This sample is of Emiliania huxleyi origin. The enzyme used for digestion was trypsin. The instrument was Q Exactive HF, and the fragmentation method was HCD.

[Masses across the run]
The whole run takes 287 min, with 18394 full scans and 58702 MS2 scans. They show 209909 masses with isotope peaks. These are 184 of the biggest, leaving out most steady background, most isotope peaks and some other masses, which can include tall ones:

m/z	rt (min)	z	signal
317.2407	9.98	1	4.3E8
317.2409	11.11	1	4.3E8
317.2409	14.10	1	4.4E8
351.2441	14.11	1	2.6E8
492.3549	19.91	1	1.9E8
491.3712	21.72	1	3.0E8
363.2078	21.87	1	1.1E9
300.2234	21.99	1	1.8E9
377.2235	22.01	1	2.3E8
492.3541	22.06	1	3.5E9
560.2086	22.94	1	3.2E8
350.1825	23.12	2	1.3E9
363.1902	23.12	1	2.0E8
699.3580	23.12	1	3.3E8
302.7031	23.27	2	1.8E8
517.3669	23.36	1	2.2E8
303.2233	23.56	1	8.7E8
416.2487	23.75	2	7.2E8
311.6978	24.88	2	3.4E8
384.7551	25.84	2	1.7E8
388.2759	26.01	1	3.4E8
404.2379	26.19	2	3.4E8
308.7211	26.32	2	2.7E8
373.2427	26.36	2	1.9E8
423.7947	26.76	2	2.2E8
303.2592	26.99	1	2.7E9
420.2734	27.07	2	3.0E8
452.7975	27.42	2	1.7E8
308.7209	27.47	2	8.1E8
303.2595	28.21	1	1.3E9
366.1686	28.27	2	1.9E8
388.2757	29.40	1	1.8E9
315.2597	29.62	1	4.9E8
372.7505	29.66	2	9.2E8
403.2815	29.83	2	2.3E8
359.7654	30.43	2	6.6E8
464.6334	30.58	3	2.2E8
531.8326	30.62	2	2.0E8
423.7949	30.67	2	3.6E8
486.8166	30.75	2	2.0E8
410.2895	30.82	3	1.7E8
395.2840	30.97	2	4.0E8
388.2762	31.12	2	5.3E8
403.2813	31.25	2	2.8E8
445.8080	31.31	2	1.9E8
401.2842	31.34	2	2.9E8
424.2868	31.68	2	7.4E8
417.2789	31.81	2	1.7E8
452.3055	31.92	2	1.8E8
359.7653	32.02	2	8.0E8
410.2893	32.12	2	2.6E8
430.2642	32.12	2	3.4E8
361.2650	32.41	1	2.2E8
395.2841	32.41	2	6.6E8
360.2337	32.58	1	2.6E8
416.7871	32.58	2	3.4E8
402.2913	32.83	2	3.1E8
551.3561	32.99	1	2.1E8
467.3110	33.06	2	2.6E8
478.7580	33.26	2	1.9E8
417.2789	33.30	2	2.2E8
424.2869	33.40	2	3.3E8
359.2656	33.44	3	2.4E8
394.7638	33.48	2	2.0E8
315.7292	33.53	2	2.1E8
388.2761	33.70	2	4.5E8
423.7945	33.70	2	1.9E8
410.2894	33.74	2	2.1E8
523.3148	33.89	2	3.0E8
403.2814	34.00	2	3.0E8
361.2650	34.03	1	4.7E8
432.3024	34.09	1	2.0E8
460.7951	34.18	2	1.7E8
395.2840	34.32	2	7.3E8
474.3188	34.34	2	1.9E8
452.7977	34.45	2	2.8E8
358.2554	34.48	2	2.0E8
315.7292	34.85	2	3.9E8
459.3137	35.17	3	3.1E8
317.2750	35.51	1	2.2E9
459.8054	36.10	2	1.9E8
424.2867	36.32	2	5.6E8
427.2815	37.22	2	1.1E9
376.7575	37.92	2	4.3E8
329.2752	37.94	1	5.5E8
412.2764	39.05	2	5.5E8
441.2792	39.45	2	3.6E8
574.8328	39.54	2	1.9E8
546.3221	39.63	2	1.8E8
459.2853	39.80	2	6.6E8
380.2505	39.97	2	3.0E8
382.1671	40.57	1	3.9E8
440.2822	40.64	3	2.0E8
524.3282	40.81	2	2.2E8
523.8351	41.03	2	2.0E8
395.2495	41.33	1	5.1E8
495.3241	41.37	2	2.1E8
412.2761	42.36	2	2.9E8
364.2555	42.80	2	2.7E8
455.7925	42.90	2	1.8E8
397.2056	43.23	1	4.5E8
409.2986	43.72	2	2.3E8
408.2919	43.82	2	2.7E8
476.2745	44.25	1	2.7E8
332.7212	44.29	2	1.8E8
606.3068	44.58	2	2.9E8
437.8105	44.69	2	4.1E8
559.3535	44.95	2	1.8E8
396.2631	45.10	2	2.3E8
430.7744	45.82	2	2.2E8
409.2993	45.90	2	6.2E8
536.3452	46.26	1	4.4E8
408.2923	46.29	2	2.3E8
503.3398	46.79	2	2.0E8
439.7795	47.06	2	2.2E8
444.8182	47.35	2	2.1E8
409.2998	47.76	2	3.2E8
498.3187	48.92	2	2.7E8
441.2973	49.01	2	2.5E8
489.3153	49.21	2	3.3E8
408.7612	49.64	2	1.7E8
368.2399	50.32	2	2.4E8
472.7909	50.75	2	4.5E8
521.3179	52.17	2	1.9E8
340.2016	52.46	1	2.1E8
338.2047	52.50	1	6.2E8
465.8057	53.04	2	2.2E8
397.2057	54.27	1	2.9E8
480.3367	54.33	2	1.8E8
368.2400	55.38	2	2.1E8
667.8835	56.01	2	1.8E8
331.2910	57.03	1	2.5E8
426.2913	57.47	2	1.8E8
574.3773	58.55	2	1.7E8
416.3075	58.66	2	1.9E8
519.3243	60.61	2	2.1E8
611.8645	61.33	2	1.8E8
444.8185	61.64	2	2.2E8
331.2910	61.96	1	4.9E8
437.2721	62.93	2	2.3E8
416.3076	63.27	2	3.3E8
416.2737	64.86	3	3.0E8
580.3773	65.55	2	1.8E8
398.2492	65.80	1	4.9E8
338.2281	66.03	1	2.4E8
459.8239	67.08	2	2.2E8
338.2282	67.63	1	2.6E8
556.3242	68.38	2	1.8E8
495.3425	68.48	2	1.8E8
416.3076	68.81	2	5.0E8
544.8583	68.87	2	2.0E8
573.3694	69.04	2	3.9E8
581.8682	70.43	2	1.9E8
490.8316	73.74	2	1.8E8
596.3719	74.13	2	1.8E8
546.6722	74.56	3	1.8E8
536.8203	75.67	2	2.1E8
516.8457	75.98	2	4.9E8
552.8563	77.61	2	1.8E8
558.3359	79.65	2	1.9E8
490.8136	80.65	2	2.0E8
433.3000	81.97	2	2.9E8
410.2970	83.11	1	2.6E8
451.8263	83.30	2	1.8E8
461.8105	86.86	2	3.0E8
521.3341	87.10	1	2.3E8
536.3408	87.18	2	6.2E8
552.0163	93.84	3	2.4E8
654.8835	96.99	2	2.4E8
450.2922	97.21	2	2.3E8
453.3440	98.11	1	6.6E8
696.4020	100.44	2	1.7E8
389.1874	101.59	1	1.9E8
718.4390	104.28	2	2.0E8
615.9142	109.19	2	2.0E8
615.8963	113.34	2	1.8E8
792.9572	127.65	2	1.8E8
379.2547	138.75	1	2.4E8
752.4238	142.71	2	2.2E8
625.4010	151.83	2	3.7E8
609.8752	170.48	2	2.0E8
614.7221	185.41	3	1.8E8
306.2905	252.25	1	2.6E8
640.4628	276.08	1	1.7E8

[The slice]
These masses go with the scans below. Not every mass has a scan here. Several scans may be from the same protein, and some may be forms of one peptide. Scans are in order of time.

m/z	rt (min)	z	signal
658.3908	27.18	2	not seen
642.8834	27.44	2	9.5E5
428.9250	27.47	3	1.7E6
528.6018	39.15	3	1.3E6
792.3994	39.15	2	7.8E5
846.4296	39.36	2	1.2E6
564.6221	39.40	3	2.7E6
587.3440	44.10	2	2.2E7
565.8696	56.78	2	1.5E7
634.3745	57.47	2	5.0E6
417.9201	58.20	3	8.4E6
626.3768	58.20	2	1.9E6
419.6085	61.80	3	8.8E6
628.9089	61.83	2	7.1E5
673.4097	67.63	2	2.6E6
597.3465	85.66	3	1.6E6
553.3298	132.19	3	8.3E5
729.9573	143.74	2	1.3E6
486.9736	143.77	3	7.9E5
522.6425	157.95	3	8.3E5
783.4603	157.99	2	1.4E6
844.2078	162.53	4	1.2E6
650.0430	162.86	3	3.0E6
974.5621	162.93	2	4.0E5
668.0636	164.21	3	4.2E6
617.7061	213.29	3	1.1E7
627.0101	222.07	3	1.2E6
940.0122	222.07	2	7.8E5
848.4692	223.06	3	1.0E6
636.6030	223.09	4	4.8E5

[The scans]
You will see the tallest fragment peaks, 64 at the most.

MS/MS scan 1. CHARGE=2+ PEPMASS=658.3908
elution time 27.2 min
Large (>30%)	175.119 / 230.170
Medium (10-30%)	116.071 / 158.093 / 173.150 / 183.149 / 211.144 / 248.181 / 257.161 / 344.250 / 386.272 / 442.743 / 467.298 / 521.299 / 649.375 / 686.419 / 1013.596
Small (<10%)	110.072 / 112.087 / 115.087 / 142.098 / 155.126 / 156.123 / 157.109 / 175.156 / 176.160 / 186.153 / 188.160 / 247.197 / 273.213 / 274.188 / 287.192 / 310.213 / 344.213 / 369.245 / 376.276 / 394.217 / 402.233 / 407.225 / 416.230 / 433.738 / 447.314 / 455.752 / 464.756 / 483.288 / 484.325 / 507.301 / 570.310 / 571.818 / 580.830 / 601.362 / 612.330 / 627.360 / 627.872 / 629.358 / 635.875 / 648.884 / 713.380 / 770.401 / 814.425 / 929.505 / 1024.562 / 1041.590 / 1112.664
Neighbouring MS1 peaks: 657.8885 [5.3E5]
Proposed peptide: (tmt)-RNETTPLVR selected as M+1 - 99%
Fragment matches:
mz,ion
112.087,imm. R-NH3
157.109,y(1)-H2O
158.093,y(1)-NH3
175.119,y(1)
183.149,int(PL-CO)
211.144,int(PL)
230.170,cleaved tag
257.161,y(2)-NH3
274.188,y(2)
310.213,int(PLV)
386.272,b(1)
407.225,b(5)-H2O++
416.230,b(5)++
455.752,b(6)-H2O++
464.756,b(6)++
467.298,y(4)-NH3
483.288,b(2)-NH3
484.325,y(4)
521.299,b(7)++
601.362,a(3)
612.330,b(3)-NH3
629.358,b(3)
648.884,parent-H2O++
649.375,parent-NH3++
686.419,y(6)
713.380,b(4)-NH3
814.425,b(5)-NH3
929.505,y(8)
1013.596,a(7)
1024.562,b(7)-NH3
1041.590,b(7)

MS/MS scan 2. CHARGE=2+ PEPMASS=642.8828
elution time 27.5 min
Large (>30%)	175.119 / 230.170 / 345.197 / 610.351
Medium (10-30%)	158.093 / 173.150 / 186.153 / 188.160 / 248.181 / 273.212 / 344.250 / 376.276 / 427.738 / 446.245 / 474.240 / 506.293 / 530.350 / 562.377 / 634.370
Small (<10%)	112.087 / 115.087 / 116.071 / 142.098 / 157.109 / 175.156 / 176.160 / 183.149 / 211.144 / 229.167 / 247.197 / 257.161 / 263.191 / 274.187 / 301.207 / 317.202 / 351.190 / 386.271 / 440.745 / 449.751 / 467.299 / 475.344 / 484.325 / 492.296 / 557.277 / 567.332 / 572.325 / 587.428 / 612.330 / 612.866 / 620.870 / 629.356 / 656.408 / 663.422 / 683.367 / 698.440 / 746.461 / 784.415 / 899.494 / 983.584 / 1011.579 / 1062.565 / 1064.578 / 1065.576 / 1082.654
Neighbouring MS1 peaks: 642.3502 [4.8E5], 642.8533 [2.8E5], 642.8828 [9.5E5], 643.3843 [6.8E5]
Proposed peptide: (tmt)-RNEATPLVR - 99%
Fragment matches:
mz,ion
112.087,imm. R-NH3
157.109,y(1)-H2O
158.093,y(1)-NH3
175.119,y(1)
230.170,cleaved tag
257.161,y(2)-NH3
274.187,y(2)
386.271,b(1)
440.745,b(6)-H2O++
449.751,b(6)++
467.299,y(4)-NH3
484.325,y(4)
506.293,b(7)++
612.330,b(3)-NH3
629.356,b(3)
634.370,parent-NH3++
656.408,y(6)
683.367,b(4)-NH3
784.415,b(5)-NH3
899.494,y(8)
983.584,a(7)
1011.579,b(7)

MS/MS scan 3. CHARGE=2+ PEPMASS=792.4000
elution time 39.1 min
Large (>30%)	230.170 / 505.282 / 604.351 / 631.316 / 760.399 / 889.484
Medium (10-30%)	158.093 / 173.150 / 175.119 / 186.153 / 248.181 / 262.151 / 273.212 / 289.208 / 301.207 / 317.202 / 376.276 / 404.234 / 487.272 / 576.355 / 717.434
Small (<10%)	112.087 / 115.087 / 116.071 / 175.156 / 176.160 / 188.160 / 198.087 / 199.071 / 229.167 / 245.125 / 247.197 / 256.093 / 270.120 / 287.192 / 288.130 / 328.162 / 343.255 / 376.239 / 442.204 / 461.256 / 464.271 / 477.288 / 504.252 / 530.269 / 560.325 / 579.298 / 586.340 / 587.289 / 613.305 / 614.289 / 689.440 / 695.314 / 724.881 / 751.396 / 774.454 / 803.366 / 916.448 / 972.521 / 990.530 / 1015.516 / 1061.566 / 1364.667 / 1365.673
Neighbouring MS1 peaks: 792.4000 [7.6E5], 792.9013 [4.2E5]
Proposed peptide: (tmt)-SSTVLGDTANM(ox)SR - 99%
Fragment matches:
mz,ion
112.087,imm. R-NH3
158.093,y(1)-NH3
175.119,y(1)
230.170,cleaved tag
245.125,y(2)-NH3
262.151,y(2)
289.208,a(1)
317.202,b(1)
376.239,a(2)
404.234,b(2)
477.288,a(3)
487.272,b(3)-H2O
505.282,b(3)
530.269,y(5)-CH4SO
576.355,a(4)
586.340,b(4)-H2O
604.351,b(4)
631.316,y(6)-CH4SO
689.440,a(5)
695.314,y(6)
717.434,b(5)
760.399,parent-CH4SO++
774.454,b(6)
803.366,y(8)-CH4SO
889.484,b(7)
916.448,y(9)-CH4SO
972.521,b(8)-H2O
990.530,b(8)
1015.516,y(10)-CH4SO
1061.566,b(9)

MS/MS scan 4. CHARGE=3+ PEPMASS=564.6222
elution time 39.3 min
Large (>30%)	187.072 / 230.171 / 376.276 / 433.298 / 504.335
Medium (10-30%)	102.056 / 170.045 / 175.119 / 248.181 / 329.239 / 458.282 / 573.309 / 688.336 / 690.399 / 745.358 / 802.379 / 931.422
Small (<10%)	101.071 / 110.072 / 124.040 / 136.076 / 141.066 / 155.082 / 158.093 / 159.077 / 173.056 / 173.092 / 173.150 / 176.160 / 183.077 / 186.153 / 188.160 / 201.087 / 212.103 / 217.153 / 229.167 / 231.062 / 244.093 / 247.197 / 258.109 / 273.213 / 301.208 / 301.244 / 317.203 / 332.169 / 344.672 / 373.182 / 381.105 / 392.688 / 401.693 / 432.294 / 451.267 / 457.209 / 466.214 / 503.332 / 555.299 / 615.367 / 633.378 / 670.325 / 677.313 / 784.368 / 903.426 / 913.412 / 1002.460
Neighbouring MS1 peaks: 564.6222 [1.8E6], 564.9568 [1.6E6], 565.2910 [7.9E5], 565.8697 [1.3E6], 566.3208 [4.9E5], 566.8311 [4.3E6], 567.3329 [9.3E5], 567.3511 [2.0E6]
Proposed peptide: (tmt)-VEDDGGEAGEAGK(tmt) - 99%
Fragment matches:
mz,ion
102.056,imm. E
159.077,int(GE-CO)
173.056,int(DG)
173.092,int(EA-CO)
183.077,int(EA-H2O)
187.072,int(GE)
201.087,int(EA)
217.153,y(2)++
230.171,cleaved tag
231.062,int(DD)
244.093,int(GGE)
258.109,int(GEA)
301.244,a(1)
329.239,b(1)
376.276,y(1)
433.298,y(2)
458.282,b(2)
504.335,y(3)
555.299,b(3)-H2O
573.309,b(3)
615.367,y(4)-H2O
633.378,y(4)
670.325,b(4)-H2O
688.336,b(4)
690.399,y(5)
745.358,b(5)
784.368,b(6)-H2O
802.379,b(6)
903.426,a(7)
913.412,b(7)-H2O
931.422,b(7)
1002.460,b(8)

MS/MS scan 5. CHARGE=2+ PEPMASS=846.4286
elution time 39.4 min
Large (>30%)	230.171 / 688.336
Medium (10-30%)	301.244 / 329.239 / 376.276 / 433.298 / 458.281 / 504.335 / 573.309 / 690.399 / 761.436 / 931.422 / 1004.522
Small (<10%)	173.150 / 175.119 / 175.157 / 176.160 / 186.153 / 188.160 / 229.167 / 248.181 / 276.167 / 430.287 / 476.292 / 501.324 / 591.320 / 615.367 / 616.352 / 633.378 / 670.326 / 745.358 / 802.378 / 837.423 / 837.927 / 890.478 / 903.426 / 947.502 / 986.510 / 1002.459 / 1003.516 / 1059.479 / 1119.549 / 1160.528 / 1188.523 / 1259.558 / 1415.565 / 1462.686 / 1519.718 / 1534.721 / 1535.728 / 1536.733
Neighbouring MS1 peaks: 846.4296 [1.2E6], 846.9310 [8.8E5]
Same neutral mass as scan 4, in a different charge state and at about the same time. Recurring here: that scan's b(6), b(7), b(8), y(1), y(2), y(3), y(4) and y(5).
Proposed peptide: (tmt)-VEDDGGEAGEAGK(tmt) - 99%
Fragment matches:
mz,ion
230.171,cleaved tag
301.244,a(1)
329.239,b(1)
376.276,y(1)
430.287,a(2)
433.298,y(2)
458.281,b(2)
504.335,y(3)
573.309,b(3)
615.367,y(4)-H2O
616.352,y(4)-NH3
633.378,y(4)
670.326,b(4)-H2O
688.336,b(4)
690.399,y(5)
745.358,b(5)
761.436,y(6)
802.378,b(6)
837.423,parent-H2O++
837.927,parent-H2O++ M+1
890.478,y(7)
903.426,a(7)
931.422,b(7)
947.502,y(8)
986.510,y(9)-H2O
1002.459,b(8)
1004.522,y(9)
1059.479,b(9)
1119.549,y(10)
1160.528,a(10)
1188.523,b(10)
1259.558,b(11)

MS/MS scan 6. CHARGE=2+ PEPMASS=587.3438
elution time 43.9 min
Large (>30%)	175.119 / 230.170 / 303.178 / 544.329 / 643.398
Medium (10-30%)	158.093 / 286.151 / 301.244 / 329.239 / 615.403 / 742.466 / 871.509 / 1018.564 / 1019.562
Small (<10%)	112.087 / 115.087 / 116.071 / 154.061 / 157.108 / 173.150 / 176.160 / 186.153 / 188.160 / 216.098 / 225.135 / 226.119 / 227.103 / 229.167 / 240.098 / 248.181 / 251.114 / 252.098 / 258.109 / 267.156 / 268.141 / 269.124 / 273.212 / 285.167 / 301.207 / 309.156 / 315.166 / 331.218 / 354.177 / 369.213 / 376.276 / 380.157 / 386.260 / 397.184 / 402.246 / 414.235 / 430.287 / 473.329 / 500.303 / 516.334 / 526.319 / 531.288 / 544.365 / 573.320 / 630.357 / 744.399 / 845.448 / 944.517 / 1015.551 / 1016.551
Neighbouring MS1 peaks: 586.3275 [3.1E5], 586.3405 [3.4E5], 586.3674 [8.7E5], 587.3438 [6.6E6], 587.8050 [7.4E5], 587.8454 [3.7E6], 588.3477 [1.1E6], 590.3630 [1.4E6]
Proposed peptide: (tmt)-VTNVVEQR - 99%
Fragment matches:
mz,ion
112.087,imm. R-NH3
157.108,y(1)-H2O
158.093,y(1)-NH3
175.119,y(1)
216.098,int(TN)
230.170,cleaved tag
240.098,int(EQ-H2O)
258.109,int(EQ)
285.167,y(2)-H2O
286.151,y(2)-NH3
301.244,a(1)
303.178,y(2)
315.166,int(TNV)
329.239,b(1)
414.235,int(TNVV)
430.287,b(2)
516.334,a(3)
526.319,b(3)-H2O
531.288,y(4)
544.329,b(3)
615.403,a(4)
630.357,y(5)
643.398,b(4)
742.466,b(5)
744.399,y(6)
845.448,y(7)
871.509,b(6)

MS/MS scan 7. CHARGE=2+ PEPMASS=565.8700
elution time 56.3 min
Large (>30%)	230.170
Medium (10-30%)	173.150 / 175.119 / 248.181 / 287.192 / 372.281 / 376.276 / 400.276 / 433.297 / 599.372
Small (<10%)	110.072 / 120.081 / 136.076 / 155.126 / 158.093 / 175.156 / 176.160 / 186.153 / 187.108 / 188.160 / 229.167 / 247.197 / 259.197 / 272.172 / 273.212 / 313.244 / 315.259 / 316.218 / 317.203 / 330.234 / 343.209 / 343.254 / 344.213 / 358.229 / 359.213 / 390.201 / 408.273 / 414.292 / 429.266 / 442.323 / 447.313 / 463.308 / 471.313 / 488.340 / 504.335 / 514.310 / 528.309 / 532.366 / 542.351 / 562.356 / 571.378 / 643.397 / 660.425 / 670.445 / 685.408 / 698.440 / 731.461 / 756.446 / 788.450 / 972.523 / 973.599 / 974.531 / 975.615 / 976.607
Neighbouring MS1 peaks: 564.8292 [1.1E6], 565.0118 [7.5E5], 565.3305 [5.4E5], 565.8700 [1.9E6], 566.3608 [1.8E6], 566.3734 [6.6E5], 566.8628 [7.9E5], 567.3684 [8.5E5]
Proposed peptide: (tmt)-LGAAGVGK(tmt) - 55%; or (tmt)-LGAAVGGK(tmt) - 20%; or something else - 25%
Fragment matches (best match):
mz,ion
230.170,cleaved tag
315.259,a(1)
343.254,b(1)
372.281,a(2)
376.276,y(1)
400.276,b(2)
433.297,y(2)
471.313,b(3)
532.366,y(3)
542.351,b(4)
571.378,y(4)-H2O
599.372,b(5)
643.397,y(5)-NH3
660.425,y(5)
670.445,a(6)
698.440,b(6)
731.461,y(6)

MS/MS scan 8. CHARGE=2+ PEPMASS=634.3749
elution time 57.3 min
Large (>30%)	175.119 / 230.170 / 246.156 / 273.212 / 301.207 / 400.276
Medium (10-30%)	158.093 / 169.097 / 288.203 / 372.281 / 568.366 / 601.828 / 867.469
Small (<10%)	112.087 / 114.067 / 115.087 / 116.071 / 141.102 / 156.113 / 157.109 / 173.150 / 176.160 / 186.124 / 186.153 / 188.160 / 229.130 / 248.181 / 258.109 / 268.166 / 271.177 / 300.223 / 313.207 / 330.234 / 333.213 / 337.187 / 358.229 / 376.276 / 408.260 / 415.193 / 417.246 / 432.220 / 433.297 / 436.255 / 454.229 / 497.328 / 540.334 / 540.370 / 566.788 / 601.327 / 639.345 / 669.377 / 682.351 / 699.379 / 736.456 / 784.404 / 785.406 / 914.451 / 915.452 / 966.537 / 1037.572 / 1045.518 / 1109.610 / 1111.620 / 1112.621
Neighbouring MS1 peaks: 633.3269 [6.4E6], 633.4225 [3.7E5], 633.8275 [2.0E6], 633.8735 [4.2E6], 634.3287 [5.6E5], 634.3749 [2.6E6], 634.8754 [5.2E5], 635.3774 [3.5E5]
Proposed peptide: (tmt)-AVPAPAVGEAR selected as M+1 - 99%
Fragment matches:
mz,ion
112.087,imm. R-NH3
141.102,int(PA-CO)
157.109,y(1)-H2O
158.093,y(1)-NH3
169.097,int(PA)
175.119,y(1)
229.130,y(2)-NH3
230.170,cleaved tag
246.156,y(2)
258.109,int(GEA)
268.166,int(VPA)
273.212,a(1)
301.207,b(1)
337.187,int(PAPA)
372.281,a(2)
400.276,b(2)
415.193,y(4)-NH3
432.220,y(4)
436.255,int(PAPAV)
454.229,int(PAVGE)
497.328,b(3)
540.370,a(4)
568.366,b(4)
682.351,y(7)-NH3
699.379,y(7)
736.456,b(6)
867.469,y(9)
966.537,y(10)

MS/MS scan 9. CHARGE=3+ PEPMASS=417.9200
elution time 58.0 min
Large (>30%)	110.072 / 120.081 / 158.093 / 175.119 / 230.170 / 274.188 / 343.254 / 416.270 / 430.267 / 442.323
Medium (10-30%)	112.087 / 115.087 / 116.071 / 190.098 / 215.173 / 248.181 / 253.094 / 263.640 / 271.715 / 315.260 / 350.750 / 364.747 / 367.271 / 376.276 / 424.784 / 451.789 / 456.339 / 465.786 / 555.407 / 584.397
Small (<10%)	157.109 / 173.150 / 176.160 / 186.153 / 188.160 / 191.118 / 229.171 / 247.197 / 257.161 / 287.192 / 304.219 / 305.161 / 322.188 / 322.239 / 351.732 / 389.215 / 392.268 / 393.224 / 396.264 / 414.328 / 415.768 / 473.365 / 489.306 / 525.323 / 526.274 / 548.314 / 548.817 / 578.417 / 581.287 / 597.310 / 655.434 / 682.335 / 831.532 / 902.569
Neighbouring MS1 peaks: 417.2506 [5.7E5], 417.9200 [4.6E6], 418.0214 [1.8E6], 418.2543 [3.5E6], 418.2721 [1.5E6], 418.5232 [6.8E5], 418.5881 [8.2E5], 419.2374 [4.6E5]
Proposed peptide: (tmt)-LLQAAHDVR - 95%
Fragment matches:
mz,ion
110.072,imm. H
112.087,imm. R-NH3
157.109,y(1)-H2O
158.093,y(1)-NH3
175.119,y(1)
230.170,cleaved tag
257.161,y(2)-NH3
263.640,y(4)++
274.188,y(2)
315.260,a(1)
343.254,b(1)
389.215,y(3)
456.339,b(2)
526.274,y(4)
584.397,b(3)
597.310,y(5)
655.434,b(4)

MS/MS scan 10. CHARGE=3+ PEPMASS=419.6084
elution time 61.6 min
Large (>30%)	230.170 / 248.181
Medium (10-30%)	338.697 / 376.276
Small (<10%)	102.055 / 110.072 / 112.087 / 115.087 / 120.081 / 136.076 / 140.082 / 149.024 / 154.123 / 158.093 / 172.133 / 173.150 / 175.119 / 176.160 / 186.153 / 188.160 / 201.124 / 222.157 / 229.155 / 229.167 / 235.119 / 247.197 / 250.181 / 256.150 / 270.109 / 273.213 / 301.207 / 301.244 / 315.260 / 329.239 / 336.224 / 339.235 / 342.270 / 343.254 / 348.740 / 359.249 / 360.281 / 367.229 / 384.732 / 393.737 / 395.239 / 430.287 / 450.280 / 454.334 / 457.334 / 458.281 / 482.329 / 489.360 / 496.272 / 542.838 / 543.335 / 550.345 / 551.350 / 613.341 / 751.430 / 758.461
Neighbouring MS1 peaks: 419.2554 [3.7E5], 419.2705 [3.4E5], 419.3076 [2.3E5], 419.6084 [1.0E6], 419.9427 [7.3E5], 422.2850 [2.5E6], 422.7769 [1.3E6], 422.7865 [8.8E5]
Proposed peptide: (tmt)-IRPGDLK(tmt) - 95%
Fragment matches:
mz,ion
112.087,imm. R-NH3
230.170,cleaved tag
250.181,b(2)++
315.260,a(1)
343.254,b(1)
359.249,y(1)-NH3
376.276,y(1)
384.732,b(5)++
482.329,b(2)-NH3
489.360,y(2)
751.430,b(5)-NH3
758.461,y(5)

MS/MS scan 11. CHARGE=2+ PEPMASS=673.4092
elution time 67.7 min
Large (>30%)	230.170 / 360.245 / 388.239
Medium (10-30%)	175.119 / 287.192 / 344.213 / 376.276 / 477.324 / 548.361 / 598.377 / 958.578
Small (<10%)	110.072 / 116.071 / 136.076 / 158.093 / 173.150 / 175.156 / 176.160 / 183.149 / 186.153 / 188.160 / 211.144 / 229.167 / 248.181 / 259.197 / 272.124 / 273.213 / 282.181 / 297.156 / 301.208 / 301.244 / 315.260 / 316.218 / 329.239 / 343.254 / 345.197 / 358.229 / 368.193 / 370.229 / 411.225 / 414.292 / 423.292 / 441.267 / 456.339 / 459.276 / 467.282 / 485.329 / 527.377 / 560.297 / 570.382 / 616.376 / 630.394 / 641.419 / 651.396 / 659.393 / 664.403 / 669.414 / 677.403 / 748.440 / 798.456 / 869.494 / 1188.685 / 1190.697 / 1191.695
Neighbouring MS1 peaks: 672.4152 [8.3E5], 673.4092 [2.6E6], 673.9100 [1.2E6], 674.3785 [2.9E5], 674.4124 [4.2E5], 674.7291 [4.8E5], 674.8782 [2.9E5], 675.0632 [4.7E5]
Proposed peptide: (tmt)-GTPLAEATK(tmt) - 99%
Fragment matches:
mz,ion
183.149,int(PL-CO)
211.144,int(PL)
230.170,cleaved tag
259.197,a(1)
272.124,int(AEA)
282.181,int(PLA)
287.192,b(1)
360.245,a(2)
370.229,b(2)-H2O
376.276,y(1)
388.239,b(2)
411.225,int(PLAE)
467.282,b(3)-H2O
477.324,y(2)
548.361,y(3)
570.382,a(4)
598.377,b(4)
641.419,a(5)
659.393,y(4)-H2O
664.403,parent-H2O++
669.414,b(5)
677.403,y(4)
748.440,y(5)
798.456,b(6)
869.494,b(7)
958.578,y(7)

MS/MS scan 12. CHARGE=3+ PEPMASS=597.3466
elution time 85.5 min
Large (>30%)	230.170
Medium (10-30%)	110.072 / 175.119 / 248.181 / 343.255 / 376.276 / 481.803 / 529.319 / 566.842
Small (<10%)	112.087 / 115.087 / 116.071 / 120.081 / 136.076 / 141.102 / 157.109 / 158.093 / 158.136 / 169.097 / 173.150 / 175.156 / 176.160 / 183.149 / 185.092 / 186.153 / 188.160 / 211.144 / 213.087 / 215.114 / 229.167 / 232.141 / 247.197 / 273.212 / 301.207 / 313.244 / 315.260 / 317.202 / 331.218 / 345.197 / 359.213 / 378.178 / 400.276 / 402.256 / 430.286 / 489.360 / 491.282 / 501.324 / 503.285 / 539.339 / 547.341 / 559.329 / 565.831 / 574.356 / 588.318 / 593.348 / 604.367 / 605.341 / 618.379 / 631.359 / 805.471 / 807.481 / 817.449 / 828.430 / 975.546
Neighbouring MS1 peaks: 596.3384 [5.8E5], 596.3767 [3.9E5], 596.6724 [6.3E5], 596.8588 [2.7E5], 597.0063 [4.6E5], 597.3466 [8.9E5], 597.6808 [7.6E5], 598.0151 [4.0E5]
Proposed peptide: (tmt)-IGEPSDK(tmt)PLYGR - 99%
Fragment matches:
mz,ion
112.087,imm. R-NH3
136.076,imm. Y
157.109,y(1)-H2O
158.093,y(1)-NH3
175.119,y(1)
215.114,y(2)-NH3
230.170,cleaved tag
232.141,y(2)
315.260,a(1)
343.255,b(1)
378.178,y(3)-NH3
400.276,b(2)
481.803,y(6)++
501.324,a(3)
529.319,b(3)
588.318,y(5)-NH3
593.348,b(7)++
605.341,y(5)
631.359,y(9)++
828.430,b(6)

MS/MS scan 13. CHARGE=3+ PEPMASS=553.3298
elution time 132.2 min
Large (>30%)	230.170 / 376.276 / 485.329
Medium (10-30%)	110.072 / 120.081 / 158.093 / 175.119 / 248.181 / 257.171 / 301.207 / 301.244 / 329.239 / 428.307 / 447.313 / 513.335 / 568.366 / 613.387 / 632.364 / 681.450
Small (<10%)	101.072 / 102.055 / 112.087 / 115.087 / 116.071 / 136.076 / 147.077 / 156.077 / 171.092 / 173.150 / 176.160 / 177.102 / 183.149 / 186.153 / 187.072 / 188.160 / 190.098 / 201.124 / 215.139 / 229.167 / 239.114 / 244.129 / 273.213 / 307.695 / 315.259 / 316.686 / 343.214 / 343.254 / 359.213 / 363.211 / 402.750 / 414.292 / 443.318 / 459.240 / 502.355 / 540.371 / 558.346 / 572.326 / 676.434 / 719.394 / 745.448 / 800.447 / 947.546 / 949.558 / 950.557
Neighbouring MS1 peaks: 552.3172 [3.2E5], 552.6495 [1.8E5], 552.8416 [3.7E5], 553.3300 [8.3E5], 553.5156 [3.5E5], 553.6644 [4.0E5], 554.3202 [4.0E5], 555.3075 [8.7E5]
Proposed peptide: (tmt)-VVGM(ox)LLGETHK(tmt) - 99%
Fragment matches:
mz,ion
102.055,imm. E
110.072,imm. H
230.170,cleaved tag
257.171,y(2)++
301.244,a(1)
307.695,y(3)++
329.239,b(1)
363.211,y(4)-H2O++
376.276,y(1)
428.307,b(2)
485.329,b(3)
513.335,y(2)
568.366,b(4)-CH4SO
632.364,b(4)
681.450,b(5)-CH4SO
745.448,b(5)
800.447,y(5)

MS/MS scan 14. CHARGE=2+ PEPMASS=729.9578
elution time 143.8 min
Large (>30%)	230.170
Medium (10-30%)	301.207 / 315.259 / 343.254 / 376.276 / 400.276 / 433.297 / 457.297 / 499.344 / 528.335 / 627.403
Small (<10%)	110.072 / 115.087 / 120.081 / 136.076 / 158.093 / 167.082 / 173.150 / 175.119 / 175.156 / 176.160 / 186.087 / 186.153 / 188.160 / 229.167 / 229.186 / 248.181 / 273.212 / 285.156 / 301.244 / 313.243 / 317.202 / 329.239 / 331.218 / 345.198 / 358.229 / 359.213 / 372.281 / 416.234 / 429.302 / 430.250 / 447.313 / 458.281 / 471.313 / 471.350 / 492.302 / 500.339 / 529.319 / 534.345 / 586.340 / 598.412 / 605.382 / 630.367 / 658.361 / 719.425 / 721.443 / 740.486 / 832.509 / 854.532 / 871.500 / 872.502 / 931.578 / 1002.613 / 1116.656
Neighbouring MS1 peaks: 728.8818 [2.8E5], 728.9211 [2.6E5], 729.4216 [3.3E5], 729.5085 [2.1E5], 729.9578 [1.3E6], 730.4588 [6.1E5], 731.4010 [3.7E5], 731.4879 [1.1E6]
Proposed peptide: (tmt)-INAVLNATGK(tmt) - 99%
Fragment matches:
mz,ion
230.170,cleaved tag
285.156,int(NAV)
315.259,a(1)
343.254,b(1)
376.276,y(1)
429.302,a(2)
433.297,y(2)
457.297,b(2)
500.339,a(3)
528.335,b(3)
534.345,y(3)
605.382,y(4)
627.403,b(4)
719.425,y(5)
721.443,parent-NH3++
740.486,b(5)
832.509,y(6)
854.532,b(6)
931.578,y(7)
1002.613,y(8)
1116.656,y(9)

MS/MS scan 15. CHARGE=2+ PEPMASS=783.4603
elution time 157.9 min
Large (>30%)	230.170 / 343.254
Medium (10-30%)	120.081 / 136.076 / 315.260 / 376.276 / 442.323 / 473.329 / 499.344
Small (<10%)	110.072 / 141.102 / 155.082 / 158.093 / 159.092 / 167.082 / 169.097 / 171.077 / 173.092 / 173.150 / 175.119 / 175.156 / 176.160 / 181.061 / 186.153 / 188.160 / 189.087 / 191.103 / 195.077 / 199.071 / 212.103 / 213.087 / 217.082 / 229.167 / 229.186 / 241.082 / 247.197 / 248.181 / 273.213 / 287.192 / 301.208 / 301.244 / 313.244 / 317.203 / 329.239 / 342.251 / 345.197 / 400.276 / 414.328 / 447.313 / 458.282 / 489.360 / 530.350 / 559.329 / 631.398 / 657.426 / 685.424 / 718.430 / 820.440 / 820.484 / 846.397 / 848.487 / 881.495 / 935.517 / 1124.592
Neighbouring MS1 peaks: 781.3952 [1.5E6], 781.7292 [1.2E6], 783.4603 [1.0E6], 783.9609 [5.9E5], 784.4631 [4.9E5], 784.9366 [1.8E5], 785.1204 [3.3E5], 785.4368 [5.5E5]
Proposed peptide: (tmt)-LVGWYSTGPK(tmt) - 99%
Fragment matches:
mz,ion
136.076,imm. Y
155.082,int(GP)
159.092,imm. W
171.077,int(ST-H2O)
189.087,int(ST)
230.170,cleaved tag
315.260,a(1)
343.254,b(1)
376.276,y(1)
414.328,a(2)
442.323,b(2)
473.329,y(2)
499.344,b(3)
530.350,y(3)
631.398,y(4)
657.426,a(4)
685.424,b(4)
718.430,y(5)
848.487,b(5)
881.495,y(6)
935.517,b(6)
1124.592,y(8)

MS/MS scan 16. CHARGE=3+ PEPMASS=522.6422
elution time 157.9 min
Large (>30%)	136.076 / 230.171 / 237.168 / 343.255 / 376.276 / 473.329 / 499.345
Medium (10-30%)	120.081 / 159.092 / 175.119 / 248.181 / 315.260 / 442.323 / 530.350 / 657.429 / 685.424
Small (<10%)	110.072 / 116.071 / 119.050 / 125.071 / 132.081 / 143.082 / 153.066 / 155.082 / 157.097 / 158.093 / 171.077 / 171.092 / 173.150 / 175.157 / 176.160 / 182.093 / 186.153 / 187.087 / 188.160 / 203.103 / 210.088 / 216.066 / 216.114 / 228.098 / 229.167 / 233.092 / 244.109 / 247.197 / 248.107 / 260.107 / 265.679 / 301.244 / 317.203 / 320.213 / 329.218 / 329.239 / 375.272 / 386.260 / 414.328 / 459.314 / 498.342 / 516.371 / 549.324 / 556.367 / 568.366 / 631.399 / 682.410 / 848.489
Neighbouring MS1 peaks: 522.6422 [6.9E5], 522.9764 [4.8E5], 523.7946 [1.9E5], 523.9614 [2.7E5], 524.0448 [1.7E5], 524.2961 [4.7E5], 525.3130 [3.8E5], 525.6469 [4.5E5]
Same neutral mass as scan 15, at another charge and at about the same time. Shared peaks include that scan's b(2), b(3), b(4), b(5), y(1), y(2), y(3) and y(4).
Proposed peptide: (tmt)-LVGWYSTGPK(tmt) - 99%
Fragment matches:
mz,ion
136.076,imm. Y
155.082,int(GP)
157.097,int(VG)
159.092,imm. W
216.114,int(GW-CO)
230.171,cleaved tag
237.168,y(2)++
244.109,int(GW)
265.679,y(3)++
315.260,a(1)
343.255,b(1)
376.276,y(1)
414.328,a(2)
442.323,b(2)
473.329,y(2)
499.345,b(3)
530.350,y(3)
631.399,y(4)
657.429,a(4)
685.424,b(4)
848.489,b(5)

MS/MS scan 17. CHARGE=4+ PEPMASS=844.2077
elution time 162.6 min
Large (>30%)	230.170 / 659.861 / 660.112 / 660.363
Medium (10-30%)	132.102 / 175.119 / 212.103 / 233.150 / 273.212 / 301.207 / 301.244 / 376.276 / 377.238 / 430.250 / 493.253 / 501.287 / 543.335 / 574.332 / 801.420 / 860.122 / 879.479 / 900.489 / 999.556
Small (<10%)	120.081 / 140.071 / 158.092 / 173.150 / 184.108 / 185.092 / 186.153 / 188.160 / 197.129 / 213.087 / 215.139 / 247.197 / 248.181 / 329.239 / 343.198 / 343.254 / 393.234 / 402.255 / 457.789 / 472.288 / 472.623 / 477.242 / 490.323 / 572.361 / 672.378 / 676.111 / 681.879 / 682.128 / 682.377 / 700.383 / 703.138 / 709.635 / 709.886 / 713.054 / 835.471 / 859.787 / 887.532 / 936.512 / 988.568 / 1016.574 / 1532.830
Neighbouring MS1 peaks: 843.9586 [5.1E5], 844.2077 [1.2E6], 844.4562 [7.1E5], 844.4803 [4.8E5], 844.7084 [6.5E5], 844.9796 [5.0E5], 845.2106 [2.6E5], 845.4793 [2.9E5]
Proposed peptide: unassigned

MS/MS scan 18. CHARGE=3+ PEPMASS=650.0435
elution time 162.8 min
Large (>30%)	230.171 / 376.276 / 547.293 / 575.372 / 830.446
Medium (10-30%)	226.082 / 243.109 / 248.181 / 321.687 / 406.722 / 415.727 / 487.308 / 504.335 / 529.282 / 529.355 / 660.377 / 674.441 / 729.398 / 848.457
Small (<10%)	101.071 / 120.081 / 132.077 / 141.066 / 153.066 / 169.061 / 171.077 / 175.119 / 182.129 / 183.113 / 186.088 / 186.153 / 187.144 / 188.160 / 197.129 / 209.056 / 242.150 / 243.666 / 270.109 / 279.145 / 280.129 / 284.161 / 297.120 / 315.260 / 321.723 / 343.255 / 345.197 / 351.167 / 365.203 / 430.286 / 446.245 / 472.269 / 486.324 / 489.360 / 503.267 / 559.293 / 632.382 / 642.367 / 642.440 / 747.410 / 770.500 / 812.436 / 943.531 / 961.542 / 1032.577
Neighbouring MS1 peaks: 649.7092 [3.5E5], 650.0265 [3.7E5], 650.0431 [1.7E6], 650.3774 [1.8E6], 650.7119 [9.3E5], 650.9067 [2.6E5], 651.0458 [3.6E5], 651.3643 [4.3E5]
Proposed peptide: (tmt)-DTTISTLANQVAQK(tmt) - 99%
Fragment matches:
mz,ion
101.071,imm. Q
186.088,int(AN)
230.171,cleaved tag
243.109,int(NQ)
345.197,b(1)
376.276,y(1)
446.245,b(2)
486.324,y(2)-H2O
487.308,y(2)-NH3
504.335,y(2)
529.282,b(3)-H2O
547.293,b(3)
575.372,y(3)
632.382,a(4)
642.367,b(4)-H2O
660.377,b(4)
674.441,y(4)
729.398,b(5)-H2O
747.410,b(5)
830.446,b(6)-H2O
848.457,b(6)
943.531,b(7)-H2O
961.542,b(7)
1032.577,b(8)

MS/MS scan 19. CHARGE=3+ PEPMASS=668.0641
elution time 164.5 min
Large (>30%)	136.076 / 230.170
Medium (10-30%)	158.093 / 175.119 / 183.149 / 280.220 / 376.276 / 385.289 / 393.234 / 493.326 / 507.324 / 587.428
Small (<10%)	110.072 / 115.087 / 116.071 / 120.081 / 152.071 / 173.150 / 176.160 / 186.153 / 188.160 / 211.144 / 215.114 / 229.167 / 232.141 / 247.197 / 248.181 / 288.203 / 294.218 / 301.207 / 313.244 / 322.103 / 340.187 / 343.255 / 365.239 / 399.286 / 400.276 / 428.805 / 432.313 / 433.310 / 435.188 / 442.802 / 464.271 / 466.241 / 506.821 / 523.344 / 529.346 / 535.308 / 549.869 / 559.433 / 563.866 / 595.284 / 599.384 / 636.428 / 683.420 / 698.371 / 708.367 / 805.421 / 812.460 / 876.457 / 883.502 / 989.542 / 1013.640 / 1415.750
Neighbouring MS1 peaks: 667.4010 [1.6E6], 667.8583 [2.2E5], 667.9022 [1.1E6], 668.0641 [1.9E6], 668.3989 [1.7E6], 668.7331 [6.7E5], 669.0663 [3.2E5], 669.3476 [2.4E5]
Proposed peptide: (tmt)-K(tmt)PISELAPLEFSGR - 99%
Fragment matches:
mz,ion
120.081,imm. F
158.093,y(1)-NH3
175.119,y(1)
215.114,y(2)-NH3
230.170,cleaved tag
232.141,y(2)
294.218,b(1)++
340.187,int(PLE)
399.286,b(3)++
442.802,b(4)++
466.241,y(4)
507.324,b(5)++
559.433,a(1)
563.866,b(6)++
587.428,b(1)
595.284,y(5)
599.384,b(7)++
708.367,y(6)
805.421,y(7)
876.457,y(8)
989.542,y(9)
1013.640,b(5)
1415.750,y(13)

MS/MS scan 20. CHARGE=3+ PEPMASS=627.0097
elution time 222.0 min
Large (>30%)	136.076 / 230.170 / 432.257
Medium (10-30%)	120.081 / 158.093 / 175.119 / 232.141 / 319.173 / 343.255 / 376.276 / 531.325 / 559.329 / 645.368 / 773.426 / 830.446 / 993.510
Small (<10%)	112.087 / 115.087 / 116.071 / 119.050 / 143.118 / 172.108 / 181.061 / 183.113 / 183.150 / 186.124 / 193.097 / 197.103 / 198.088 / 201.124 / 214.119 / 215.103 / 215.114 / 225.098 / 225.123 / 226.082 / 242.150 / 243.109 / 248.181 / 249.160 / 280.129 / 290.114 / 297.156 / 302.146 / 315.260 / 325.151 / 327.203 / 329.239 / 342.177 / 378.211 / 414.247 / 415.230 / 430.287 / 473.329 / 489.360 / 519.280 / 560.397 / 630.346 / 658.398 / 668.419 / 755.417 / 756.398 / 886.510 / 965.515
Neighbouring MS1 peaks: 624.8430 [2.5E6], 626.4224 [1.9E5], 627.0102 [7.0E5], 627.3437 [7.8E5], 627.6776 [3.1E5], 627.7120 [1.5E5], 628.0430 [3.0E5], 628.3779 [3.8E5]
Proposed peptide: (tmt)-LSEVDGYLQNVLSGR - 99%
Fragment matches:
mz,ion
112.087,imm. R-NH3
136.076,imm. Y
158.093,y(1)-NH3
175.119,y(1)
183.113,int(LS-H2O)
186.124,int(NV-CO)
201.124,int(LS)
214.119,int(NV)
215.103,int(VD)
215.114,y(2)-NH3
230.170,cleaved tag
232.141,y(2)
242.150,int(LQ)
243.109,int(QN)
302.146,y(3)-NH3
315.260,a(1)
319.173,y(3)
327.203,int(NVL)
342.177,int(QNV)
343.255,b(1)
378.211,y(7)-H2O++
414.247,y(4)-H2O
415.230,y(4)-NH3
430.287,b(2)
432.257,y(4)
531.325,y(5)
559.329,b(3)
645.368,y(6)
658.398,b(4)
755.417,b(5)-H2O
756.398,y(7)-NH3
773.426,b(5)
830.446,b(6)
886.510,y(8)
965.515,a(7)
993.510,b(7)

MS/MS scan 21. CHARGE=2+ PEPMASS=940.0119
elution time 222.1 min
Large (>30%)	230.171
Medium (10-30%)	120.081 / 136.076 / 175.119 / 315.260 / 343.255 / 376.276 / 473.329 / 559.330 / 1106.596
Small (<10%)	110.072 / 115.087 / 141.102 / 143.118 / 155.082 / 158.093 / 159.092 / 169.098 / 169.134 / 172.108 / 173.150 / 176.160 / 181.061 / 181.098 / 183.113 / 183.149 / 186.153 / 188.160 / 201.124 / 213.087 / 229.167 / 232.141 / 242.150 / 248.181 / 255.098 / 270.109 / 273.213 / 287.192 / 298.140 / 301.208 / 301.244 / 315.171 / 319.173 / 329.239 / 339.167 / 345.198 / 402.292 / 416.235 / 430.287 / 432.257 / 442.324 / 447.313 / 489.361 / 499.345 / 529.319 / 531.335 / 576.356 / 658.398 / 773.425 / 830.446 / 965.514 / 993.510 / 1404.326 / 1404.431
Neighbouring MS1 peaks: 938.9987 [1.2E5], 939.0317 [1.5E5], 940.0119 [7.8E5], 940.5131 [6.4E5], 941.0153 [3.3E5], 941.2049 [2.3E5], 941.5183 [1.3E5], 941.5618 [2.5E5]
Same neutral mass as scan 20, in a different charge state and at about the same time. Shared peaks include scan 20's b(4), b(5), b(6), b(7), y(1), y(2), y(3) and y(4).
Proposed peptide: (tmt)-LSEVDGYLQNVLSGR - 99%
Fragment matches:
mz,ion
136.076,imm. Y
158.093,y(1)-NH3
175.119,y(1)
230.171,cleaved tag
232.141,y(2)
315.260,a(1)
319.173,y(3)
343.255,b(1)
402.292,a(2)
430.287,b(2)
432.257,y(4)
559.330,b(3)
658.398,b(4)
773.425,b(5)
830.446,b(6)
965.514,a(7)
993.510,b(7)
1106.596,b(8)

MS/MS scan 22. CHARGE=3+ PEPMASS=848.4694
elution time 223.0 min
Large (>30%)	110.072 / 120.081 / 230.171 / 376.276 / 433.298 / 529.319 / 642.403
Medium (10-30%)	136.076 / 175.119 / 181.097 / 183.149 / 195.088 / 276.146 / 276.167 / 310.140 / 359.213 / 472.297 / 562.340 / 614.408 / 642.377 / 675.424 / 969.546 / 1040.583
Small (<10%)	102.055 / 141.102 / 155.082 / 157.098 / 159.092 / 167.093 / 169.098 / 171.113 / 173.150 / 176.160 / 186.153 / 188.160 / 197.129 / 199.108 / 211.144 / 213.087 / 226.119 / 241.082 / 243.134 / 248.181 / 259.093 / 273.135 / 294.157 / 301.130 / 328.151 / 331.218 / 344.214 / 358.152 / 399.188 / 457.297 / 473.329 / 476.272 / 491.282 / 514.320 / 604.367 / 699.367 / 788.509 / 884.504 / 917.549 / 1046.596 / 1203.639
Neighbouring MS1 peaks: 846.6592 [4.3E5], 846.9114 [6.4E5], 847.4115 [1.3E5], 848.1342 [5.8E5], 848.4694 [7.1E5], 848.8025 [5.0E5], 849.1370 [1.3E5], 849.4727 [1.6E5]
Proposed peptide: (tmt)-ELGIPTEAYHGVEEILEGK(tmt) selected as M+1 - 99%
Fragment matches:
mz,ion
102.055,imm. E
110.072,imm. H
136.076,imm. Y
157.098,int(GV)
167.093,int(HG-CO)
171.113,int(LG)
181.097,int(PT-H2O)
183.149,int(IP-CO)
195.088,int(HG)
199.108,int(PT)
211.144,int(IP)
230.171,cleaved tag
241.082,int(EE-H2O)
243.134,int(EI)
259.093,int(EE)
273.135,int(YH-CO)
294.157,int(HGV)
301.130,int(YH)
310.140,int(PTE-H2O)
328.151,int(PTE)
331.218,a(1)
358.152,int(YHG)
359.213,b(1)
376.276,y(1)
399.188,int(PTEA)
433.298,y(2)
472.297,b(2)
529.319,b(3)
562.340,y(3)
614.408,a(4)
642.403,b(4)
675.424,y(4)
699.367,b(11)++
788.509,y(5)
917.549,y(6)
969.546,b(7)
1040.583,b(8)
1046.596,y(7)
1203.639,b(9)

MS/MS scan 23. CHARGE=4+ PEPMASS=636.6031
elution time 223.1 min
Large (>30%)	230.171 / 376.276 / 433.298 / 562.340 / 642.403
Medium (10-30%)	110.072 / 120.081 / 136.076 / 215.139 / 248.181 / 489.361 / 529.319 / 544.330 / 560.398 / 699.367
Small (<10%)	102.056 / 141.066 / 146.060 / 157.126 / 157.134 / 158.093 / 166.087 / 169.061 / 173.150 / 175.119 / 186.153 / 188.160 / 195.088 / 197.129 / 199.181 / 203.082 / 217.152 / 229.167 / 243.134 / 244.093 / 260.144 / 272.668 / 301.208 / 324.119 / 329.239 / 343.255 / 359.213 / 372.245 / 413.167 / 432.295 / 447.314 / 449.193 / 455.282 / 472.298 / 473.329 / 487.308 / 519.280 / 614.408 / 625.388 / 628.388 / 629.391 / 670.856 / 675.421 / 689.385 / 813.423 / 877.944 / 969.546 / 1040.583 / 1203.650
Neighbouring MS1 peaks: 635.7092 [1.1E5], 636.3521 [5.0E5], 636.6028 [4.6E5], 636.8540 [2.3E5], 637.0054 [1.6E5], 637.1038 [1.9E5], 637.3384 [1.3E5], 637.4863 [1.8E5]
Proposed peptide: (tmt)-ELGIPTEAYHGVEEILEGK(tmt) selected as M+1 - 99%
Fragment matches:
mz,ion
102.056,imm. E
110.072,imm. H
136.076,imm. Y
195.088,int(HG)
215.139,int(EI-CO)
217.152,y(2)++
230.171,cleaved tag
243.134,int(EI)
272.668,y(3)-H2O++
359.213,b(1)
376.276,y(1)
433.298,y(2)
472.298,b(2)
529.319,b(3)
544.330,y(3)-H2O
562.340,y(3)
614.408,a(4)
642.403,b(4)
670.856,b(10)++
675.421,y(4)
699.367,b(11)++
813.423,b(13)++
877.944,b(14)++
969.546,b(7)
1040.583,b(8)
1203.650,b(9)

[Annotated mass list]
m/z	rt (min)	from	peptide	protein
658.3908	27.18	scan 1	(tmt)-RNETTPLVR selected as M+1	a variant or close relative of Bicarbonate transporter-like transmembrane domain-containing protein (A0A7S3X0N8)
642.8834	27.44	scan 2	(tmt)-RNEATPLVR	Bicarbonate transporter-like transmembrane domain-containing protein (A0A7S3X0N8)
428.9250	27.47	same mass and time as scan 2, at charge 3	(tmt)-RNEATPLVR	Bicarbonate transporter-like transmembrane domain-containing protein (A0A7S3X0N8)
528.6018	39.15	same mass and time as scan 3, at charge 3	(tmt)-SSTVLGDTANM(ox)SR	Bicarbonate transporter-like transmembrane domain-containing protein (A0A7S3X0N8)
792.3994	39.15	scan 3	(tmt)-SSTVLGDTANM(ox)SR	Bicarbonate transporter-like transmembrane domain-containing protein (A0A7S3X0N8)
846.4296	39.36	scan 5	(tmt)-VEDDGGEAGEAGK(tmt)	Bicarbonate transporter-like transmembrane domain-containing protein (A0A7S3X0N8)
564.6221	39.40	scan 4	(tmt)-VEDDGGEAGEAGK(tmt)	Bicarbonate transporter-like transmembrane domain-containing protein (A0A7S3X0N8)
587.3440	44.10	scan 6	(tmt)-VTNVVEQR	Bicarbonate transporter-like transmembrane domain-containing protein (A0A7S3X0N8)
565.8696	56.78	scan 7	(tmt)-LGAAGVGK(tmt) (uncertain)	-
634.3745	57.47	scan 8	(tmt)-AVPAPAVGEAR selected as M+1	Bicarbonate transporter-like transmembrane domain-containing protein (A0A7S3X0N8)
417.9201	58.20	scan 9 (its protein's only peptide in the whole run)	(tmt)-LLQAAHDVR	Protochlorophyllide reductase (A0A7S3T5Z7) (rests on one peptide)
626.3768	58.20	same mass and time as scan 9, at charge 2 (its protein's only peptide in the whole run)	(tmt)-LLQAAHDVR	Protochlorophyllide reductase (A0A7S3T5Z7) (rests on one peptide)
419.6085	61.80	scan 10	(tmt)-IRPGDLK(tmt)	MPN domain-containing protein (A0A7S3T4R8)
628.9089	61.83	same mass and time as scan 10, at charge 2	(tmt)-IRPGDLK(tmt)	MPN domain-containing protein (A0A7S3T4R8)
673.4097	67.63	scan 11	(tmt)-GTPLAEATK(tmt)	Peptidase S9A N-terminal domain-containing protein (R1DBA9)
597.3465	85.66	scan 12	(tmt)-IGEPSDK(tmt)PLYGR	Peptidase S9A N-terminal domain-containing protein (R1DBA9)
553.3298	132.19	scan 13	(tmt)-VVGM(ox)LLGETHK(tmt)	MPN domain-containing protein (A0A7S3T4R8)
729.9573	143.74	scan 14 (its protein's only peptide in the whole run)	(tmt)-INAVLNATGK(tmt)	Mitochondrial import inner membrane translocase subunit TIM23 (A0A7S3WA11) (rests on one peptide)
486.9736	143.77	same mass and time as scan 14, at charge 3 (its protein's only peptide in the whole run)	(tmt)-INAVLNATGK(tmt)	Mitochondrial import inner membrane translocase subunit TIM23 (A0A7S3WA11) (rests on one peptide)
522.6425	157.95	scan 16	(tmt)-LVGWYSTGPK(tmt)	MPN domain-containing protein (A0A7S3T4R8)
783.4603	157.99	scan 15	(tmt)-LVGWYSTGPK(tmt)	MPN domain-containing protein (A0A7S3T4R8)
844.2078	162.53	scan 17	unlabelled	-
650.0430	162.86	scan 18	(tmt)-DTTISTLANQVAQK(tmt)	MPN domain-containing protein (A0A7S3T4R8)
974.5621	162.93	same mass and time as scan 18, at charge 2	(tmt)-DTTISTLANQVAQK(tmt)	MPN domain-containing protein (A0A7S3T4R8)
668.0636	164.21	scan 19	(tmt)-K(tmt)PISELAPLEFSGR	Bicarbonate transporter-like transmembrane domain-containing protein (A0A7S3X0N8)
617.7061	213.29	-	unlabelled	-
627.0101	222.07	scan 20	(tmt)-LSEVDGYLQNVLSGR	MPN domain-containing protein (A0A7S3T4R8)
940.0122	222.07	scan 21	(tmt)-LSEVDGYLQNVLSGR	MPN domain-containing protein (A0A7S3T4R8)
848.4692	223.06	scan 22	(tmt)-ELGIPTEAYHGVEEILEGK(tmt) selected as M+1	MPN domain-containing protein (A0A7S3T4R8)
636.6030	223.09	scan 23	(tmt)-ELGIPTEAYHGVEEILEGK(tmt) selected as M+1	MPN domain-containing protein (A0A7S3T4R8)

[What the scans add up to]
- Scans 1, 2, 3, 4, 5, 6, 8 and 19: 7 peptides of Bicarbonate transporter-like transmembrane domain-containing protein (EHUX00137_LOCUS41631, A0A7S3X0N8) or of its close relatives.
- Scans 10, 13, 15, 16, 18, 20, 21, 22 and 23: 6 peptides of MPN domain-containing protein (EHUX00137_LOCUS32208, A0A7S3T4R8). These scans cover residues 71-81, 127-143, 166-184, 216-229 and 240-254 of its 356 residues.
- Scans 11 and 12: 2 peptides of Peptidase S9A N-terminal domain-containing protein (EMIHUDRAFT_217738, R1DBA9). These scans cover residues 44-55 and 235-243 of its 338 residues.